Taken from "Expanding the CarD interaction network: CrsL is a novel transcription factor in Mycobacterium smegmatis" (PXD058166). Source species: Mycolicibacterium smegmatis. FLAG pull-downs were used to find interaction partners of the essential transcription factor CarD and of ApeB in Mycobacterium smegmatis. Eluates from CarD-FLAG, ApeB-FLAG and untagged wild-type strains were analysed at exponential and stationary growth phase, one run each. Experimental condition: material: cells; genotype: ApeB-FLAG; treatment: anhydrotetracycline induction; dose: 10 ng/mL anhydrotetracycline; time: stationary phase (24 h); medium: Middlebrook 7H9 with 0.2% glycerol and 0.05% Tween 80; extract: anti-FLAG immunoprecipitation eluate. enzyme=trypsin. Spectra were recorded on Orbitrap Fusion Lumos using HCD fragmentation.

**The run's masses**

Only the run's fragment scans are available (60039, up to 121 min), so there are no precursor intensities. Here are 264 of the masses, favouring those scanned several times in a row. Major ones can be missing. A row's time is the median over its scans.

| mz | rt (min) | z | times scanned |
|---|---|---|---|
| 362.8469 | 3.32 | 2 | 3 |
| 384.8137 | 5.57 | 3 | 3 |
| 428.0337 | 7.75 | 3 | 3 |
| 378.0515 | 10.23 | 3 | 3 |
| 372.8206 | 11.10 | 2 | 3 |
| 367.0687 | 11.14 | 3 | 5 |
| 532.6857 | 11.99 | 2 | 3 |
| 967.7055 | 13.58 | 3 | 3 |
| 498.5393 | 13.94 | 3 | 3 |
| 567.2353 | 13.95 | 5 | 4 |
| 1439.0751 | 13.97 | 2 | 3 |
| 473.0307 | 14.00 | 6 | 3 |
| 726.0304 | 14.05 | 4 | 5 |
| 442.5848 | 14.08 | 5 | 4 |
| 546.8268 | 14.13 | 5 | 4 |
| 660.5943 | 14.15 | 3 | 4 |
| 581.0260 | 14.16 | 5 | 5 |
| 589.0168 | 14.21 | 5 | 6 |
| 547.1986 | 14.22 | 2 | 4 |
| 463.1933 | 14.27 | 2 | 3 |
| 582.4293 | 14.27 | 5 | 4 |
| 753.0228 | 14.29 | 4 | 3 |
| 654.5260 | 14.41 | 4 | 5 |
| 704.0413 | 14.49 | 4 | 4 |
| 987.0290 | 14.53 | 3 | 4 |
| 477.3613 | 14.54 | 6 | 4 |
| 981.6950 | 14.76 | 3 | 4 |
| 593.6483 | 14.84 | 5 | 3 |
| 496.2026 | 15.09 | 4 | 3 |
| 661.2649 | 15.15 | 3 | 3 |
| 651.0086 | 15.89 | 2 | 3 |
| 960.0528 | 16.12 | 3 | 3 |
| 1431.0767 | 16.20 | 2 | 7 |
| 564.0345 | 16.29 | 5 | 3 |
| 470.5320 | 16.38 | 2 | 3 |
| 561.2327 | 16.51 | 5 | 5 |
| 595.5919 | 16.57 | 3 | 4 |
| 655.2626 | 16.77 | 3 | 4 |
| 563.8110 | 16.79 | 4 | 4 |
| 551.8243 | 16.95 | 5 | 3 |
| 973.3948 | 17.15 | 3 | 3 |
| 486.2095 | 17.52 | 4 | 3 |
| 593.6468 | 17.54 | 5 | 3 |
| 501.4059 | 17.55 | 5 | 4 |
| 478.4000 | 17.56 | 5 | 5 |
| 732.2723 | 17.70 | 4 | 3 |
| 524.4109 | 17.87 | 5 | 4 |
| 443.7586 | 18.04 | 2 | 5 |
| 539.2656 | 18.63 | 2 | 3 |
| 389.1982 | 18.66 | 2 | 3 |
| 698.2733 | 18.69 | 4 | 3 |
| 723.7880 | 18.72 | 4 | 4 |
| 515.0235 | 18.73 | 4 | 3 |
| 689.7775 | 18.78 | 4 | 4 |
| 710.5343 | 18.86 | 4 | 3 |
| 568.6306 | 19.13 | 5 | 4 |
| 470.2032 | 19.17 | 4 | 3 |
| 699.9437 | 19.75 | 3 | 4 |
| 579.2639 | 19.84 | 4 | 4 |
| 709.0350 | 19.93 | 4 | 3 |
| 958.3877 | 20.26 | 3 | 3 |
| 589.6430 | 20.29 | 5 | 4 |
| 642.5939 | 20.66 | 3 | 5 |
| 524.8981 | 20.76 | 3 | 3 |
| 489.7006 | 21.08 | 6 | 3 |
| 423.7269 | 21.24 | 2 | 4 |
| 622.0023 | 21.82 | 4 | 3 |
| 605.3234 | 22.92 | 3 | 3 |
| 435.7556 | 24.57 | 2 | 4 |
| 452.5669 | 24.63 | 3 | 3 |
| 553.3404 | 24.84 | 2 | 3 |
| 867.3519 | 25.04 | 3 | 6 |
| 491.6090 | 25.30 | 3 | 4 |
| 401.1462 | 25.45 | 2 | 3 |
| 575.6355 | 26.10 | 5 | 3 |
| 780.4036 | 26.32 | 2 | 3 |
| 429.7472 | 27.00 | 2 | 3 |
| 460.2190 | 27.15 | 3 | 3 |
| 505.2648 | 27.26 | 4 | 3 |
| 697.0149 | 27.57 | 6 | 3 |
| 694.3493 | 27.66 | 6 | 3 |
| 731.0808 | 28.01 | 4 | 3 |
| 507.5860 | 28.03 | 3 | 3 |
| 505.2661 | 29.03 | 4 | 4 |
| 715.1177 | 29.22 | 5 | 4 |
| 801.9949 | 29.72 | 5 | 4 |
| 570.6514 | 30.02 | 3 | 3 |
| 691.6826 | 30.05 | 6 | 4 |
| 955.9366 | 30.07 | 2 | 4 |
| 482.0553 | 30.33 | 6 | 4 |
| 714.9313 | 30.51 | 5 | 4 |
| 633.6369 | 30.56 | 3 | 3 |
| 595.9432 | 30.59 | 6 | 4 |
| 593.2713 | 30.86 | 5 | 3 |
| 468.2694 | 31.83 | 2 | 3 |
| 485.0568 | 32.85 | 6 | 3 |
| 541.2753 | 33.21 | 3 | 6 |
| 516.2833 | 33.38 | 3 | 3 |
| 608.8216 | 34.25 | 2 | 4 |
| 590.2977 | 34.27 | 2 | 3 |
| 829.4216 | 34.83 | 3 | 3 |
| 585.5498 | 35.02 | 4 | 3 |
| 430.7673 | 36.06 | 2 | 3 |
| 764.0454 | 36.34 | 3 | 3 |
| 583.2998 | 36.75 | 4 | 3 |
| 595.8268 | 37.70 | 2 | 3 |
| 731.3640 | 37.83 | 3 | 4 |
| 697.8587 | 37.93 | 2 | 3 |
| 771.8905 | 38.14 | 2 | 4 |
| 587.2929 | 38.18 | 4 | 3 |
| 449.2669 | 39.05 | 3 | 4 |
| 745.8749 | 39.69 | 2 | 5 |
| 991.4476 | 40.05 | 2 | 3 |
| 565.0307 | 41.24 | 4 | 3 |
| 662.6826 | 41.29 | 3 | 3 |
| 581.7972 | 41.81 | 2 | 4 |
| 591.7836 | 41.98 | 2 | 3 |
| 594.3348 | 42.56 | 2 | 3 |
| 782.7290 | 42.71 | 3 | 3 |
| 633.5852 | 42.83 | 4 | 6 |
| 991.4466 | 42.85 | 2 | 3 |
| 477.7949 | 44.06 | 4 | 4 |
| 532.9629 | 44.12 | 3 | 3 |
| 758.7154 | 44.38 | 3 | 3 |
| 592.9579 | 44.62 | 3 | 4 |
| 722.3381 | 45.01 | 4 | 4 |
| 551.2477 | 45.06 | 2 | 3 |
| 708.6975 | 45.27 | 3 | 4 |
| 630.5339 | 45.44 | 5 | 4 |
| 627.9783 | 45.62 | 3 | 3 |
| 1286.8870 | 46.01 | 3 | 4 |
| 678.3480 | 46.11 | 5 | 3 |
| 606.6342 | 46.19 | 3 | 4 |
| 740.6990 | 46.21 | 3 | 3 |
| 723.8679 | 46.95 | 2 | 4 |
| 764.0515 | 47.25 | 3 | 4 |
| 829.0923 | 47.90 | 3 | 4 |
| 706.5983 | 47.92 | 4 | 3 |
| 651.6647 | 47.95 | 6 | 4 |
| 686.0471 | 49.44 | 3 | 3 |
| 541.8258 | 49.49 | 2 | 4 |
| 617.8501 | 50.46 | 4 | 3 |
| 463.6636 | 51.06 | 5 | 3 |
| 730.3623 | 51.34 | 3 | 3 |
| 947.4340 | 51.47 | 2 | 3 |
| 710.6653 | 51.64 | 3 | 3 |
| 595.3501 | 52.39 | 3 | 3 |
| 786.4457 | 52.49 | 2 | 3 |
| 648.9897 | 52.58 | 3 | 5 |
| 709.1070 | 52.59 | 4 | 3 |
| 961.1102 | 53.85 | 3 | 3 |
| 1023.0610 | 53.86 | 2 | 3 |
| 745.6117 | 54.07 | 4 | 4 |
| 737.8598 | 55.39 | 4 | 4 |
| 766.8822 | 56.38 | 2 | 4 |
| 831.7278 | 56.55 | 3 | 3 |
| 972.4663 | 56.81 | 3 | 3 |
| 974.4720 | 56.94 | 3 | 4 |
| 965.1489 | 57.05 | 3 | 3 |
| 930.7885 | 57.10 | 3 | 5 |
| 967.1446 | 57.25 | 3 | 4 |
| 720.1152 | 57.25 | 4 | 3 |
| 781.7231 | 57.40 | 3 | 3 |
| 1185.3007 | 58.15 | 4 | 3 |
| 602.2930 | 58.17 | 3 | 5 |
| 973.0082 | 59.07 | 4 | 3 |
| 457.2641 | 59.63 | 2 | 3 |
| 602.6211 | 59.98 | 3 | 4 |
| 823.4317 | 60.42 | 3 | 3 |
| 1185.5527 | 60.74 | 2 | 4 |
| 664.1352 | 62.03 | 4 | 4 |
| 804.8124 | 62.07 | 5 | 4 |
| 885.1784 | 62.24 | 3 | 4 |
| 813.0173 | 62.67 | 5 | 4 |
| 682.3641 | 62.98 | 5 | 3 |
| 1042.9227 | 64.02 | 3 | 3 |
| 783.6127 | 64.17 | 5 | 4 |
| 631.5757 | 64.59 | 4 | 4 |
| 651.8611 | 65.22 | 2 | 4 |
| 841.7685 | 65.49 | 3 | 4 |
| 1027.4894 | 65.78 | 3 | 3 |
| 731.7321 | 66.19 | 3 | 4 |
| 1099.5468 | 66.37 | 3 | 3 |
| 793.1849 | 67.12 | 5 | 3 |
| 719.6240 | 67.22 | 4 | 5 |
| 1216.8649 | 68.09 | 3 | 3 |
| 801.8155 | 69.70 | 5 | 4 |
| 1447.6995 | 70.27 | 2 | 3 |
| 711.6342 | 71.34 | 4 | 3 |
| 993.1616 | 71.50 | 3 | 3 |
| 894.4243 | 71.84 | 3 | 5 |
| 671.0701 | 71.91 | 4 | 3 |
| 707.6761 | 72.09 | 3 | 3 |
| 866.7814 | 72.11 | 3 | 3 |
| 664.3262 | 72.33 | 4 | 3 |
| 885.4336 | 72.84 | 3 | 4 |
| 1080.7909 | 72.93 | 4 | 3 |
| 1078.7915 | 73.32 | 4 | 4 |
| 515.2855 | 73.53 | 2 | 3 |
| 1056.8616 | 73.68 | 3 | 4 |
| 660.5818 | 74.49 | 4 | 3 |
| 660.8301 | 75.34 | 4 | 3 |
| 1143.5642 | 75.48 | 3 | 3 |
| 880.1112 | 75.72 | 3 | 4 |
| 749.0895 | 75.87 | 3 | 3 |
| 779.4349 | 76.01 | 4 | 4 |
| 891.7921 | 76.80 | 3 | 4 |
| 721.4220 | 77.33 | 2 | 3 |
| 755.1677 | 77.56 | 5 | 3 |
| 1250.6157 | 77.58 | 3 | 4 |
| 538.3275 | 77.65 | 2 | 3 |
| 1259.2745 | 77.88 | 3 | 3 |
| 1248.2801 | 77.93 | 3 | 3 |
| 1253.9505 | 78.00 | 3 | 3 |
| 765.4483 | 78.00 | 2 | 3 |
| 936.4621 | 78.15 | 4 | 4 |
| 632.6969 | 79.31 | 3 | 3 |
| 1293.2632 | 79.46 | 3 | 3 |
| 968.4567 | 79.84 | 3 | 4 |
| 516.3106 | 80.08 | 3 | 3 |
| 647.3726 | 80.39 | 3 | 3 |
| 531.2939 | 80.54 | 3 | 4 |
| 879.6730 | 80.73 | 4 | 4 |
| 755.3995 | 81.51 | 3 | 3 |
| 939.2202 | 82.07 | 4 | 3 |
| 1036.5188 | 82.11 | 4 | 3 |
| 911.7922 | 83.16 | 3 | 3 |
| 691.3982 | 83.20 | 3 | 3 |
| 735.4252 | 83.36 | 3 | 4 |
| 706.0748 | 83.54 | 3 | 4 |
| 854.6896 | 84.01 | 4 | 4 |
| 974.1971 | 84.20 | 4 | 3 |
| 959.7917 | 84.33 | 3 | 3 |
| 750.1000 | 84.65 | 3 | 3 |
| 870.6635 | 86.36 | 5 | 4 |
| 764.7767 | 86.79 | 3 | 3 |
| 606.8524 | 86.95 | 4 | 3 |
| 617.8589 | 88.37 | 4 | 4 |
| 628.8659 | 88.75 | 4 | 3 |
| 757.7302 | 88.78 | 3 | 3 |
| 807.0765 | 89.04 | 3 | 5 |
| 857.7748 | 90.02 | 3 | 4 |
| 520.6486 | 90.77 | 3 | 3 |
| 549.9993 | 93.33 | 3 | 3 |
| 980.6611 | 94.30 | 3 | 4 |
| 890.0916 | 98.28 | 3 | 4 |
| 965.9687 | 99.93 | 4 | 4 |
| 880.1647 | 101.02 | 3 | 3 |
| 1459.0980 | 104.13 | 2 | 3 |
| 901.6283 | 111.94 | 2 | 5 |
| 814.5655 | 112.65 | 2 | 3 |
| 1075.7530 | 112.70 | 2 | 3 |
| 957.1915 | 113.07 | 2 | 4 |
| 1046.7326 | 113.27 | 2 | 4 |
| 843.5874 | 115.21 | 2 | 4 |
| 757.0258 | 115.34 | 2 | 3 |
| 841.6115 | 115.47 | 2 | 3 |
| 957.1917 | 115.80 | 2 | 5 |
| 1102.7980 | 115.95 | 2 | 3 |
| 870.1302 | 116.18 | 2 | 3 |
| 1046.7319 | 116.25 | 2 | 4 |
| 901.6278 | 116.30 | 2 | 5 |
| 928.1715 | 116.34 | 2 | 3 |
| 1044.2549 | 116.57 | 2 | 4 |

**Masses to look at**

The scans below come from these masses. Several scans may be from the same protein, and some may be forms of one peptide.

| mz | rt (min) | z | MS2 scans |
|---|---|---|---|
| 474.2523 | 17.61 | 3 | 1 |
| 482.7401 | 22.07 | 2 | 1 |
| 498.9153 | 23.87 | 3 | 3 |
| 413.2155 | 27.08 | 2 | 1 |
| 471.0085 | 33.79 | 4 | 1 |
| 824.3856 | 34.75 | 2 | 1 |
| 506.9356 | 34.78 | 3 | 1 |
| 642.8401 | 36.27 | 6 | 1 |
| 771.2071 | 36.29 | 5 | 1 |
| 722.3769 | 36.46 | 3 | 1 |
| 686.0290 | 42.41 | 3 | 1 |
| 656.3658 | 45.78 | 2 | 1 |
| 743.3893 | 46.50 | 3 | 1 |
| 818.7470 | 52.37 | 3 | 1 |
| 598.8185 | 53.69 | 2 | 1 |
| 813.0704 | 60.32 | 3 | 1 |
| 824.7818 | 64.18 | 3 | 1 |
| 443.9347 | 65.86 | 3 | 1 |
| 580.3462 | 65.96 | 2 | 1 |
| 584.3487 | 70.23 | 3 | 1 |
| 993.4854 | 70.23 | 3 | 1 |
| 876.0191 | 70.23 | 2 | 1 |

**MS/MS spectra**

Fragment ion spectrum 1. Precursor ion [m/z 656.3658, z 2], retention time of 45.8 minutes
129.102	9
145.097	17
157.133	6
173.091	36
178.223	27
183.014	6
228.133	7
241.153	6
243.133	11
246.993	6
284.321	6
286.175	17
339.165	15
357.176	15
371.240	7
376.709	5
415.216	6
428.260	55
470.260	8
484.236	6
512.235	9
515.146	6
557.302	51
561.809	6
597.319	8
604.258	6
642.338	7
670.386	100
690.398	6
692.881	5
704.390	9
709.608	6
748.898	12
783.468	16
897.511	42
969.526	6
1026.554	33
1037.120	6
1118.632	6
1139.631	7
Assignment: TALENIIEGPVR (0.99)
Annotation: 670.386 y_6+, 428.260 y_4+, 557.302 y_5+, 897.511 y_8+, 173.091 b_2+, 1026.554 y_9+, 145.097 a_2+, 286.175 b_3+, 783.468 y_7+, 357.176 internal LEN, 339.165 internal LEN-H2O, 243.133 internal LE, 512.235 b_5-NH3+, 470.260 internal LENI, 228.133 internal NI, 371.240 y_3+, 1139.631 y_10+, 642.338 b_6+, 561.809 y_10-NH3++, 415.216 b_4+

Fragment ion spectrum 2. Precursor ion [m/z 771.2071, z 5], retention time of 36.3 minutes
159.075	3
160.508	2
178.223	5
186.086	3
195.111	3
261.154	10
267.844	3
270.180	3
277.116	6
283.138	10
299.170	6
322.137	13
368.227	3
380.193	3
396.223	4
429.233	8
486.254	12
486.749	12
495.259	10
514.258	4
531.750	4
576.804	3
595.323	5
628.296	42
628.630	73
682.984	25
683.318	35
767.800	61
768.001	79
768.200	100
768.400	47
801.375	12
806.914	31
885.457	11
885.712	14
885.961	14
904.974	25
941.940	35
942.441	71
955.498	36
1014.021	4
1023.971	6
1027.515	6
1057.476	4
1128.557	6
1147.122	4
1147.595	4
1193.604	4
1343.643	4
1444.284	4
Assignment: QGKPVEHVNPPQTFKIENPVAVVNTTSHSEAANALK (0.60)
Annotation: 768.200 p-NH3^5 M+2, 768.001 p-NH3^5 M+1, 767.800 p-NH3^5, 768.400 p-NH3^5 M+3, 806.914 y_16++, 904.974 y_18++, 486.254 b_9-H2O++, 486.749 b_9-NH3++, 495.259 b_9++, 429.233 b_8-H2O++, 1027.515 y_10+, 1128.557 y_11+, 299.170 internal NAL, 1147.595 b_21-NH3++, 1343.643 y_13+, 1014.021 b_18-NH3++, 514.258 y_10++, 380.193 b_7-NH3++, 270.180 internal VAV, 186.086 b_2+

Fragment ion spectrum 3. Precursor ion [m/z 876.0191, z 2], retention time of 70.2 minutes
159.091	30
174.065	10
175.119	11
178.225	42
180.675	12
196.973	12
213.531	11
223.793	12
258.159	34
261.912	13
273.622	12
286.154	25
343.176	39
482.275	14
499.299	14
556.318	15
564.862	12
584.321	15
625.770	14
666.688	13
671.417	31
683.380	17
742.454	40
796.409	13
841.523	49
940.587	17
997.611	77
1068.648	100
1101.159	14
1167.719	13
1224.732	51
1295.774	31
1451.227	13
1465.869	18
Assignment: WVGLAGVAGVVAGGVLVAR (0.99)
Annotation: 1068.648 y_12+, 997.611 y_11+, 1224.732 y_14+, 841.523 y_9+, 742.454 y_8+, 343.176 b_3+, 258.159 a_2+, 671.417 y_7+, 1295.774 y_15+, 159.091 imm W, 286.154 b_2+, 1465.869 y_17+, 683.380 b_7+, 940.587 y_10+, 556.318 a_6+, 584.321 b_6+, 1167.719 y_13+, 175.119 y_1+

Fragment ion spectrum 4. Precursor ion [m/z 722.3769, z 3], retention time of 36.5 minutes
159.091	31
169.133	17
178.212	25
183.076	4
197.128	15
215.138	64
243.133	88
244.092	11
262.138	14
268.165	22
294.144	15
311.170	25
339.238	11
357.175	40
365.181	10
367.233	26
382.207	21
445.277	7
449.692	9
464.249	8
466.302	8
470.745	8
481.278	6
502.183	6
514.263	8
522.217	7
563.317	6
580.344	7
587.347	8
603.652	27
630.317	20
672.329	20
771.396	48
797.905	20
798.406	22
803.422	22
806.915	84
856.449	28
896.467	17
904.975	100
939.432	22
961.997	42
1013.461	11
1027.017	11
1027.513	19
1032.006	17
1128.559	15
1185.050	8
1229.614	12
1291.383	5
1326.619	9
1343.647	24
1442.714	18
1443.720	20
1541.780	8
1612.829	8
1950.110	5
Assignment: IENPVAVVNTTSHSEAANALK (0.99)
Annotation: 904.975 y_18++, 243.133 b_2+, 806.915 y_16++, 215.138 a_2+, 771.396 y_15++, 961.997 y_19++, 357.175 b_3+, 856.449 y_17++, 603.652 y_18+++, 367.233 internal PVAV, 311.170 internal NPV, 1343.647 y_13+, 798.406 y_16-NH3++, 803.422 y_8+, 268.165 internal PVA, 382.207 internal NPVA, 797.905 y_16-H2O++, 1443.720 y_14+ M+1, 672.329 y_13++, 1027.513 y_10+, 1442.714 y_14+, 169.133 internal PV-CO, 896.467 y_18-NH3++, 197.128 internal PV, 1128.559 y_11+, 1229.614 y_12+, 244.092 internal EN, 1326.619 y_13-NH3+, 1541.780 y_15+, 1612.829 y_16+, 587.347 y_6+, 466.302 internal PVAVV, 514.263 y_10++, 470.745 y_9++, 580.344 internal PVAVVN, 445.277 y_4+

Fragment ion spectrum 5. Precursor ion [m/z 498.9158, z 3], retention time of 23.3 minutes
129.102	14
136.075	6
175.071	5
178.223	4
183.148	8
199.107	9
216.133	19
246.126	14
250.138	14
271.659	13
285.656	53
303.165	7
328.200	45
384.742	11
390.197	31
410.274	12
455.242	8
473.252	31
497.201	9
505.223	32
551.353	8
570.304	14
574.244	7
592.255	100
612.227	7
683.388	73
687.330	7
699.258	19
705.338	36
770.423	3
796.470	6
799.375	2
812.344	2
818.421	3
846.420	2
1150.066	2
Assignment: no reliable match

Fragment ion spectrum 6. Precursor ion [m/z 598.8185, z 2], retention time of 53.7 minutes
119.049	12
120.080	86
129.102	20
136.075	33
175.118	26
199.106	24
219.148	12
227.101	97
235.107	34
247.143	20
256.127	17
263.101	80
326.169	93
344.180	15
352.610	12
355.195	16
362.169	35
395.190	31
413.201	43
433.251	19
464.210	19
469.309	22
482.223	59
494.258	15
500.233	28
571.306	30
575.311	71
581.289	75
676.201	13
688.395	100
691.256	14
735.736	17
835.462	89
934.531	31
Assignment: FDVFLTEVAR (0.99)
Annotation: 688.395 y_6+, 326.169 internal LTE-H2O, 835.462 y_7+, 120.080 imm F, 263.101 b_2+, 575.311 y_5+, 362.169 b_3+, 235.107 a_2+, 934.531 y_8+, 175.118 y_1+, 247.143 internal VF, 344.180 internal LTE, 219.148 internal VF-CO

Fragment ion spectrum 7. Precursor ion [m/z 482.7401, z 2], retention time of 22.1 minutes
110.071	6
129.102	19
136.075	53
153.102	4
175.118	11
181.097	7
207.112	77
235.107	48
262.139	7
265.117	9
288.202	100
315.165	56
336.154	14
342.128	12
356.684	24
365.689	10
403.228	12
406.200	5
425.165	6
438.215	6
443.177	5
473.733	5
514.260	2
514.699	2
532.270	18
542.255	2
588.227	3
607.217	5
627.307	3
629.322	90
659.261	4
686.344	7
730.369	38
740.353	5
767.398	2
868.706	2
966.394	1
Assignment: AYTPEDIR (0.99)
Annotation: 288.202 y_2+, 629.322 y_5+, 207.112 a_2+, 315.165 y_5++, 136.075 imm Y, 235.107 b_2+, 730.369 y_6+, 356.684 y_6-H2O++, 532.270 y_4+, 336.154 b_3+, 403.228 y_3+, 342.128 internal PED, 175.118 y_1+, 365.689 y_6++, 265.117 internal YT, 438.215 y_7-H2O++, 473.733 p-H2O++, 443.177 internal TPED, 659.261 b_6-H2O+, 514.260 y_4-H2O+

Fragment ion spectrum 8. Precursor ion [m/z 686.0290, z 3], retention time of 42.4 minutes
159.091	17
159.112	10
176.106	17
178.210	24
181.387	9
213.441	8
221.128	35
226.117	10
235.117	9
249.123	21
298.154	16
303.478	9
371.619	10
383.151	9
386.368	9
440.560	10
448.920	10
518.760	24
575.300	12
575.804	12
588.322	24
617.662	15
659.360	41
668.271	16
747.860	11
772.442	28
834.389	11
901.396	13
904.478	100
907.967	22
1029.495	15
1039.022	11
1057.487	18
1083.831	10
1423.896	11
Assignment: FTPTRPGAGQEAAIAWLNR (0.60)
Annotation: 904.478 y_17++, 659.360 y_5+, 221.128 a_2+, 772.442 y_6+, 588.322 y_4+, 249.123 b_2+, 159.091 imm W, 226.117 internal PGA

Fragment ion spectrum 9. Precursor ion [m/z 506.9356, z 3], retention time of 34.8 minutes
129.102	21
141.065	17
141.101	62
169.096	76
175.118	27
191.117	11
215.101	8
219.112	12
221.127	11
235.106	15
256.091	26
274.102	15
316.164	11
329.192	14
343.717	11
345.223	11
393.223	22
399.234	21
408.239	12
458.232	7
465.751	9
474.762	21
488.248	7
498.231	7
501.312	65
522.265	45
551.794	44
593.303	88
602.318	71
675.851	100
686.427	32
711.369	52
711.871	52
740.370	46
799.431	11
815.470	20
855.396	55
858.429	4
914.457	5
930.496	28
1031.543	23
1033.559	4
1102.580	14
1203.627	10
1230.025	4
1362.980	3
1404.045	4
Assignment: PAFTATDEGKGVAVR (0.99)
Annotation: 675.851 y_13++, 169.096 b_2+, 602.318 y_12++, 501.312 y_5+, 141.101 a_2+, 711.871 y_14++ M+1, 711.369 y_14++, 551.794 y_11++, 686.427 y_7+, 930.496 y_9+, 175.118 y_1+, 1031.543 y_10+, 399.234 y_8-H2O++, 815.470 y_8+, 1102.580 y_11+, 408.239 y_8++, 219.112 internal AF, 316.164 b_3+, 191.117 internal AF-CO, 343.717 y_7++, 345.223 y_3+, 1203.627 y_12+, 465.751 y_9++, 488.248 b_5+

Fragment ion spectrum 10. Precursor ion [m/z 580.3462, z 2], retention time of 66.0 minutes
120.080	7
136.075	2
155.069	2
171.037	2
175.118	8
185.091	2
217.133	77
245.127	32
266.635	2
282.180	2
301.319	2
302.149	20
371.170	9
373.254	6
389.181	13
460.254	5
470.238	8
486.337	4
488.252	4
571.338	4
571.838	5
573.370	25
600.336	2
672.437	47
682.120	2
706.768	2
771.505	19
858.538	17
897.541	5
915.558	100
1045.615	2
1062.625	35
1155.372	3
Assignment: PFGSVVSLVVR (0.99)
Annotation: 915.558 y_9+, 217.133 a_2+, 672.437 y_6+, 1062.625 y_10+, 245.127 b_2+, 573.370 y_5+, 302.149 b_3+, 771.505 y_7+, 858.538 y_8+, 389.181 b_4+, 371.170 b_4-H2O+, 175.118 y_1+, 470.238 b_5-H2O+, 120.080 imm F, 373.254 y_3+, 897.541 y_9-H2O+, 460.254 a_5+, 486.337 y_4+, 571.338 p-H2O++, 488.252 b_5+

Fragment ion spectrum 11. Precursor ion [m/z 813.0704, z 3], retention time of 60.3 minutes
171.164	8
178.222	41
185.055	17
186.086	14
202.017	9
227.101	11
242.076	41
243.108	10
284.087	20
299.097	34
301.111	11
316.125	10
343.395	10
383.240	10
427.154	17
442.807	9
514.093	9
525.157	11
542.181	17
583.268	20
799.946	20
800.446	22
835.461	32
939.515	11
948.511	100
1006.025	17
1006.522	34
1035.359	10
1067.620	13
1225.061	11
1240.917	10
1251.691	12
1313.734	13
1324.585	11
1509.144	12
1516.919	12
Assignment: SN[-17.0265]GGQDPEAGIDFVNKLVTEHVK (0.40)
Annotation: 948.511 y_17++, 242.076 b_3+, 1006.522 y_18++ M+1, 299.097 b_4+, 835.461 y_15++, 800.446 y_14++ M+1, 583.268 internal PEAGID, 799.946 y_14++, 542.181 b_6+, 185.055 b_2+, 1006.025 y_18++, 427.154 b_5+, 186.086 internal GQ, 1067.620 y_9+, 1313.734 y_11+, 525.157 b_6-NH3+, 301.111 internal GQD, 939.515 y_17-H2O++, 227.101 internal PE, 243.108 internal GGQ, 383.240 y_3+

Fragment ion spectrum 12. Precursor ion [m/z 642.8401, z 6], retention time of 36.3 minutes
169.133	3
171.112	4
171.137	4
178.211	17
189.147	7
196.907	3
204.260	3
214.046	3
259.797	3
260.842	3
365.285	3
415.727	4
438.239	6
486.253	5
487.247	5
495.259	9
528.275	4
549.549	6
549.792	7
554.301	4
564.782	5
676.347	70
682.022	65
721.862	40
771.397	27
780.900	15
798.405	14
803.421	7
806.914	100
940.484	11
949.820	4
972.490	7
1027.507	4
Relative to scan 4, the neutral mass is about 1686.89 Da heavier. The peaks in common include scan 4's y_8+, y_10+, y_15++ and y_16++.
Assignment: QGKPVEHVNPPQTFKIENPVAVVNTTSHSEAANALK (0.90)
Annotation: 806.914 y_16++, 682.022 b_18+++, 721.862 y_14++, 771.397 y_15++, 798.405 y_16-NH3++, 940.484 y_9+, 495.259 b_9++, 803.421 y_8+, 972.490 b_9-NH3+, 438.239 b_8++, 486.253 b_9-H2O++, 564.782 y_11++, 1027.507 y_10+, 171.112 internal VA

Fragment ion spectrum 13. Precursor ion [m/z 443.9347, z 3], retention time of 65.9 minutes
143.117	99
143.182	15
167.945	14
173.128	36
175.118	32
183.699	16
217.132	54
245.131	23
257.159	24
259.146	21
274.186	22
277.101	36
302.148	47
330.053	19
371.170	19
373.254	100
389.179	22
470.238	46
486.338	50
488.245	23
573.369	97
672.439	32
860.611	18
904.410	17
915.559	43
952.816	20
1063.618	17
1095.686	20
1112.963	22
Compared with scan 10, the neutral mass is about 170.10 Da heavier. Shared peaks include scan 10's y_1+, y_3+, y_4+, y_5+, y_6+ and y_9+.
Assignment: GIPFGSVVSLVVR (0.99)
Annotation: 373.254 y_3+, 143.117 a_2+, 573.369 y_5+, 486.338 y_4+, 302.148 internal PFG, 915.559 y_9+, 175.118 y_1+, 672.439 y_6+, 257.159 y_2-NH3+, 488.245 internal PFGSV, 274.186 y_2+, 389.179 internal PFGS

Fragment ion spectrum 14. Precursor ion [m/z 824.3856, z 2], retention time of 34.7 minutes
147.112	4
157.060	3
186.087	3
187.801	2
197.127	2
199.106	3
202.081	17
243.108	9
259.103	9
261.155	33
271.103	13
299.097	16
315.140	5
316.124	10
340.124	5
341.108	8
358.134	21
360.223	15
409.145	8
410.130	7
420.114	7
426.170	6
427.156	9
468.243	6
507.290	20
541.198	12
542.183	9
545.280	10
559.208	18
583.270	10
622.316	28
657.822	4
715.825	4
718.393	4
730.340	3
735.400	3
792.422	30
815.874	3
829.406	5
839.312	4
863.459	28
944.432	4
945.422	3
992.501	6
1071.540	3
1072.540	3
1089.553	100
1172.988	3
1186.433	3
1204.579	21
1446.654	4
Assignment: SNGGQDPEAGIDFVNK (0.99)
Annotation: 1089.553 y_10+, 261.155 y_2+, 792.422 y_7+, 622.316 y_5+, 863.459 y_8+, 358.134 internal GGQD, 1204.579 y_11+, 507.290 y_4+, 559.208 b_6+, 202.081 b_2+, 299.097 b_4-NH3+, 360.223 y_3+, 541.198 b_6-H2O+, 583.270 internal PEAGID, 316.124 b_4+, 545.280 y_10++, 259.103 b_3+, 427.156 b_5-NH3+, 542.183 b_6-NH3+, 243.108 internal GGQ, 426.170 b_5-H2O+, 992.501 y_9+, 468.243 internal PEAGI, 147.112 y_1+, 657.822 y_12-H2O++, 839.312 b_9-NH3+, 815.874 p-NH3++, 735.400 y_6+, 1072.540 y_10-H2O+ M+1, 1071.540 y_10-H2O+, 186.087 internal GQ

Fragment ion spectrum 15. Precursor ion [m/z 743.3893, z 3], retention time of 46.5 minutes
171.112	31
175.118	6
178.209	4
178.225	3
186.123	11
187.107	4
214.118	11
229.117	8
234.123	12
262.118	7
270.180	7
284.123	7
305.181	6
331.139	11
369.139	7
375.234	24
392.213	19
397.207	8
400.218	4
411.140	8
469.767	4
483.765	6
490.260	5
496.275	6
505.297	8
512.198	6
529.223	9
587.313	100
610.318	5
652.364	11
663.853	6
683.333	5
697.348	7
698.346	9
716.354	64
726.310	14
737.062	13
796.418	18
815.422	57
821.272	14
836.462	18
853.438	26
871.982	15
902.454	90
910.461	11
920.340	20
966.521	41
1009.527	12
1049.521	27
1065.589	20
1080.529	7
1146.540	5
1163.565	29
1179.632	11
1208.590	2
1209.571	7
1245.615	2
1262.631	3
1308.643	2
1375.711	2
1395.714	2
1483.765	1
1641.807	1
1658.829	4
Assignment: AVVDGKPADIVNFSVEPDVTR (0.99)
Annotation: 587.313 y_5+, 902.454 y_8+, 716.354 y_6+, 815.422 y_7+, 966.521 b_10+, 171.112 b_2+, 1163.565 y_10+, 1049.521 y_9+, 853.438 b_9+, 375.234 y_3+, 1065.589 b_11+, 234.123 internal NF-CO, 214.118 internal VN, 186.123 internal GK, 1179.632 b_12+, 698.346 y_6-H2O+, 397.207 internal PADI, 229.117 internal DI, 262.118 internal NF, 284.123 internal PAD, 270.180 b_3+, 483.765 b_10++, 663.853 b_13++, 496.275 internal PADIV, 175.118 y_1+, 1146.540 y_10-NH3+, 490.260 y_4+, 610.318 internal PADIVN, 187.107 internal SV, 400.218 internal VDGK, 1658.829 y_15+, 1262.631 y_11+, 1395.714 b_14-H2O+, 1245.615 y_11-NH3+, 1375.711 y_12+, 1641.807 y_15-NH3+

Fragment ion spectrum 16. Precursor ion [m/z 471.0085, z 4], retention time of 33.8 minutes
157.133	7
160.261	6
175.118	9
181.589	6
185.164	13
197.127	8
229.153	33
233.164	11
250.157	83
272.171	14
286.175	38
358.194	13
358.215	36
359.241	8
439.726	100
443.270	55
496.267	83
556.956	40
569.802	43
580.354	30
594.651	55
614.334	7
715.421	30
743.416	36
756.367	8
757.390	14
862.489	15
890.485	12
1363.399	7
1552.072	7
Assignment: VLRPGGYFLYTDARPR (0.99)
Annotation: 439.726 y_7++, 496.267 y_8++, 250.157 y_4++, 594.651 y_15+++, 569.802 y_9++, 556.956 y_14+++, 743.416 b_7+, 580.354 b_6+, 715.421 a_7+, 862.489 a_8+, 272.171 y_2+, 185.164 a_2+, 358.194 y_6++, 890.485 b_8+, 175.118 y_1+, 614.334 y_5+

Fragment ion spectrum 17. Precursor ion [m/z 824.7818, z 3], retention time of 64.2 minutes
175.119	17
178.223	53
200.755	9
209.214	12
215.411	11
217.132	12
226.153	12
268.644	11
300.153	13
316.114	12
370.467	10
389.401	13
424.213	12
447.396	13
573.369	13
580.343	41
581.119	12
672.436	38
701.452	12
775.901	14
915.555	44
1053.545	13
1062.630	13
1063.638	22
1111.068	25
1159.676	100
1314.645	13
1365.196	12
Compared with scan 13, the neutral mass is about 1142.54 Da heavier. Shared peaks include that scan's y_1+, y_5+, y_6+ and y_9+.
Assignment: VAEDWNAGATKGIPFGSVVSLVVR (0.90)
Annotation: 1159.676 y_11+, 915.555 y_9+, 580.343 y_11++, 672.436 y_6+, 175.119 y_1+, 300.153 b_3+, 573.369 y_5+, 1062.630 y_10+, 316.114 internal AED

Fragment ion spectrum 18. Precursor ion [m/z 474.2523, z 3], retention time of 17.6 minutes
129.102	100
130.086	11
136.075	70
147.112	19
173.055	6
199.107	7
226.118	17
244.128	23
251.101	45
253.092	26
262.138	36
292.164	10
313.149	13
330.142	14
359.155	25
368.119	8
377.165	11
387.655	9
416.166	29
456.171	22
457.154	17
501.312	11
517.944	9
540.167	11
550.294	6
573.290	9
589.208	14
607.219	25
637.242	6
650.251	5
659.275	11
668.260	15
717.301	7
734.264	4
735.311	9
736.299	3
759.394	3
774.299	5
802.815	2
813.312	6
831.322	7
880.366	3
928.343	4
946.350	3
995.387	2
Assignment: unidentified

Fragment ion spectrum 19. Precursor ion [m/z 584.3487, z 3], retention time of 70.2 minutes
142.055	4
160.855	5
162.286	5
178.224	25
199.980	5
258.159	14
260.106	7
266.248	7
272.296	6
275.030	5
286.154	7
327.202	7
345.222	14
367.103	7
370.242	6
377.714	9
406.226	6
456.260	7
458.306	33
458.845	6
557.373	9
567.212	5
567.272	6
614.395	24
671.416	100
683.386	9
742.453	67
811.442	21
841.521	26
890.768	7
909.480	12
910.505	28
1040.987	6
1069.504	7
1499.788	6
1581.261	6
The same neutral mass as scan 3, at another charge and at about the same time. Recurring here: that scan's b_2+, b_7+, y_7+, y_8+ and y_9+.
Assignment: WVGLAGVAGVVAGGVLVAR (0.99)
Annotation: 671.416 y_7+, 742.453 y_8+, 458.306 y_4+, 910.505 b_10+, 841.521 y_9+, 614.395 y_6+, 811.442 b_9+, 258.159 a_2+, 345.222 y_3+, 557.373 y_5+, 683.386 b_7+, 327.202 internal VAGV, 286.154 b_2+, 456.260 b_4+

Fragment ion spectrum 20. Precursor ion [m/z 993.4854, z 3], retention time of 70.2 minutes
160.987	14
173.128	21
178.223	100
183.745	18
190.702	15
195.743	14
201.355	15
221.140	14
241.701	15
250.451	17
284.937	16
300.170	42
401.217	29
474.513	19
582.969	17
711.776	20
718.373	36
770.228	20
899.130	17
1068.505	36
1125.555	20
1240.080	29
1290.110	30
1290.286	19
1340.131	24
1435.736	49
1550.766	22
Assignment: LWTVDDLGGWDAVDPSLFDKDNGTITK (0.60)
Annotation: 1435.736 y_13+, 300.170 b_2+, 1068.505 y_20++, 718.373 y_13++, 401.217 b_3+, 1240.080 y_23++, 1340.131 y_25++, 1550.766 y_14+

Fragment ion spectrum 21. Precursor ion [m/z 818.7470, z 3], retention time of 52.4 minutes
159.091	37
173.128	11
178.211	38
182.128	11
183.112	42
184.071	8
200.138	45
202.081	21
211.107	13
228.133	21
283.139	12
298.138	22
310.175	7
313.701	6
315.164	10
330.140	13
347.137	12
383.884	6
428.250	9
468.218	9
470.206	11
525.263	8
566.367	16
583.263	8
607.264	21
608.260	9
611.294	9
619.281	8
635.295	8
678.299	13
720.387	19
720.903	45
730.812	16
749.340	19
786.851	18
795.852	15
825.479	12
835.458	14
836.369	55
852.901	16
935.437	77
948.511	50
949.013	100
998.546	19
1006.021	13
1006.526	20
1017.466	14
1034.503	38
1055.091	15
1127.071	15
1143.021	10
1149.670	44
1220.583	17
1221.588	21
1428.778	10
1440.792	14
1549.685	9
Against scan 14, this peptide measures about 806.46 Da heavier. Shared peaks include scan 14's b_2+. Shifted by that mass, divided by the ion's charge: scan 14's y_5+ to 1428.778 (y_12+ here), y_10++ to 948.511 (y_17++ here).
Assignment: SNGGQDPEAGIDFVNKLVTEHVK (0.90)
Annotation: 949.013 y_17++ M+1, 948.511 y_17++, 202.081 b_2+, 1006.526 y_18++ M+1, 1127.071 y_21++, 835.458 y_15++, 1006.021 y_18++, 825.479 y_7+, 1428.778 y_12+, 184.071 b_2-H2O+

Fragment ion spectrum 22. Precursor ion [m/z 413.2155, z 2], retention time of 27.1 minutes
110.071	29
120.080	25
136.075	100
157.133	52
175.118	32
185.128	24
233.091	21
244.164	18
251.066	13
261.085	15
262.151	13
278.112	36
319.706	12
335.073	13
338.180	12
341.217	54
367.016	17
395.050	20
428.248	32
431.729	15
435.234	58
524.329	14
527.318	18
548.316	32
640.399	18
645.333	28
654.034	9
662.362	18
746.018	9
Assignment: unknown

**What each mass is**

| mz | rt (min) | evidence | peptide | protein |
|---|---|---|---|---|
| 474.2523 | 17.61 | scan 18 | no label | - |
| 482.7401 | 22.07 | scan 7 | AYTPEDIR | Uncharacterized protein (A0R2S0) |
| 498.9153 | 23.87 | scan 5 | no label | - |
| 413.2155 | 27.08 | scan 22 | no label | - |
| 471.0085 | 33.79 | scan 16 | VLRPGGYFLYTDARPR | mtf2 |
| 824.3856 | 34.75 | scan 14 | SNGGQDPEAGIDFVNK | Sulfate-binding protein (A0R0W7) |
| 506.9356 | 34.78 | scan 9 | PAFTATDEGKGVAVR | Sulfate-binding protein (A0R0W7) |
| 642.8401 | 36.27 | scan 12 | QGKPVEHVNPPQTFKIENPVAVVNTTSHSEAANALK | Sulfate-binding protein (A0R0W7) |
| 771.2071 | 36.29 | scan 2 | QGKPVEHVNPPQTFKIENPVAVVNTTSHSEAANALK (uncertain) | Sulfate-binding protein (A0R0W7), if the peptide is right |
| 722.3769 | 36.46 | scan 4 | IENPVAVVNTTSHSEAANALK | Sulfate-binding protein (A0R0W7) |
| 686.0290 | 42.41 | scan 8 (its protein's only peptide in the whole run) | FTPTRPGAGQEAAIAWLNR (uncertain) | Secreted protein (I7GGS4), if the peptide is right (rests on one peptide) |
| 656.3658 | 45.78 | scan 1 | TALENIIEGPVR | ABC-type polar-amino-acid transporter (I7GFY4) |
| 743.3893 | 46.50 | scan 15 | AVVDGKPADIVNFSVEPDVTR | Sulfate-binding protein (A0R0W7) |
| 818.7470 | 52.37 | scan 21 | SNGGQDPEAGIDFVNKLVTEHVK | Sulfate-binding protein (A0R0W7) |
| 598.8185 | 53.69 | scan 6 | FDVFLTEVAR | mtf2 |
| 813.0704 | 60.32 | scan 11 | SN[-17.0265]GGQDPEAGIDFVNKLVTEHVK (only a guess) | Sulfate-binding protein (A0R0W7), if the peptide is right |
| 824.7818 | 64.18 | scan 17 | VAEDWNAGATKGIPFGSVVSLVVR | Sulfate-binding protein (A0R0W7) |
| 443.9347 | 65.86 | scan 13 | GIPFGSVVSLVVR | Sulfate-binding protein (A0R0W7) |
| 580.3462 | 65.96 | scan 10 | PFGSVVSLVVR | Sulfate-binding protein (A0R0W7) |
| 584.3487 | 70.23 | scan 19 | WVGLAGVAGVVAGGVLVAR | Uncharacterized protein (A0R2S0) |
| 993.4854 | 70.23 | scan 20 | LWTVDDLGGWDAVDPSLFDKDNGTITK (uncertain) | Sulfate-binding protein (A0R0W7), if the peptide is right |
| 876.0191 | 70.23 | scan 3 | WVGLAGVAGVVAGGVLVAR | Uncharacterized protein (A0R2S0) |

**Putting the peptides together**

- Scans 3, 7 and 19: 2 peptides of Uncharacterized protein (MSMEG_5212, A0R2S0). These scans cover residues 7-25 and 32-39 of its 55 residues.
- Scans 4, 9, 10, 12, 13, 14, 15, 17 and 21: 9 peptides of Sulfate-binding protein (MSMEG_4533, A0R0W7). These scans cover residues 68-82, 94-114, 121-144, 187-209 and 243-278 of its 349 residues. Scans 2, 11 and 20 may belong here too.
- Scans 6 and 16: 2 peptides of Fatty-acid O-methyltransferase (mtf2, Q9RMN9). These scans cover residues 165-190 of its 274 residues.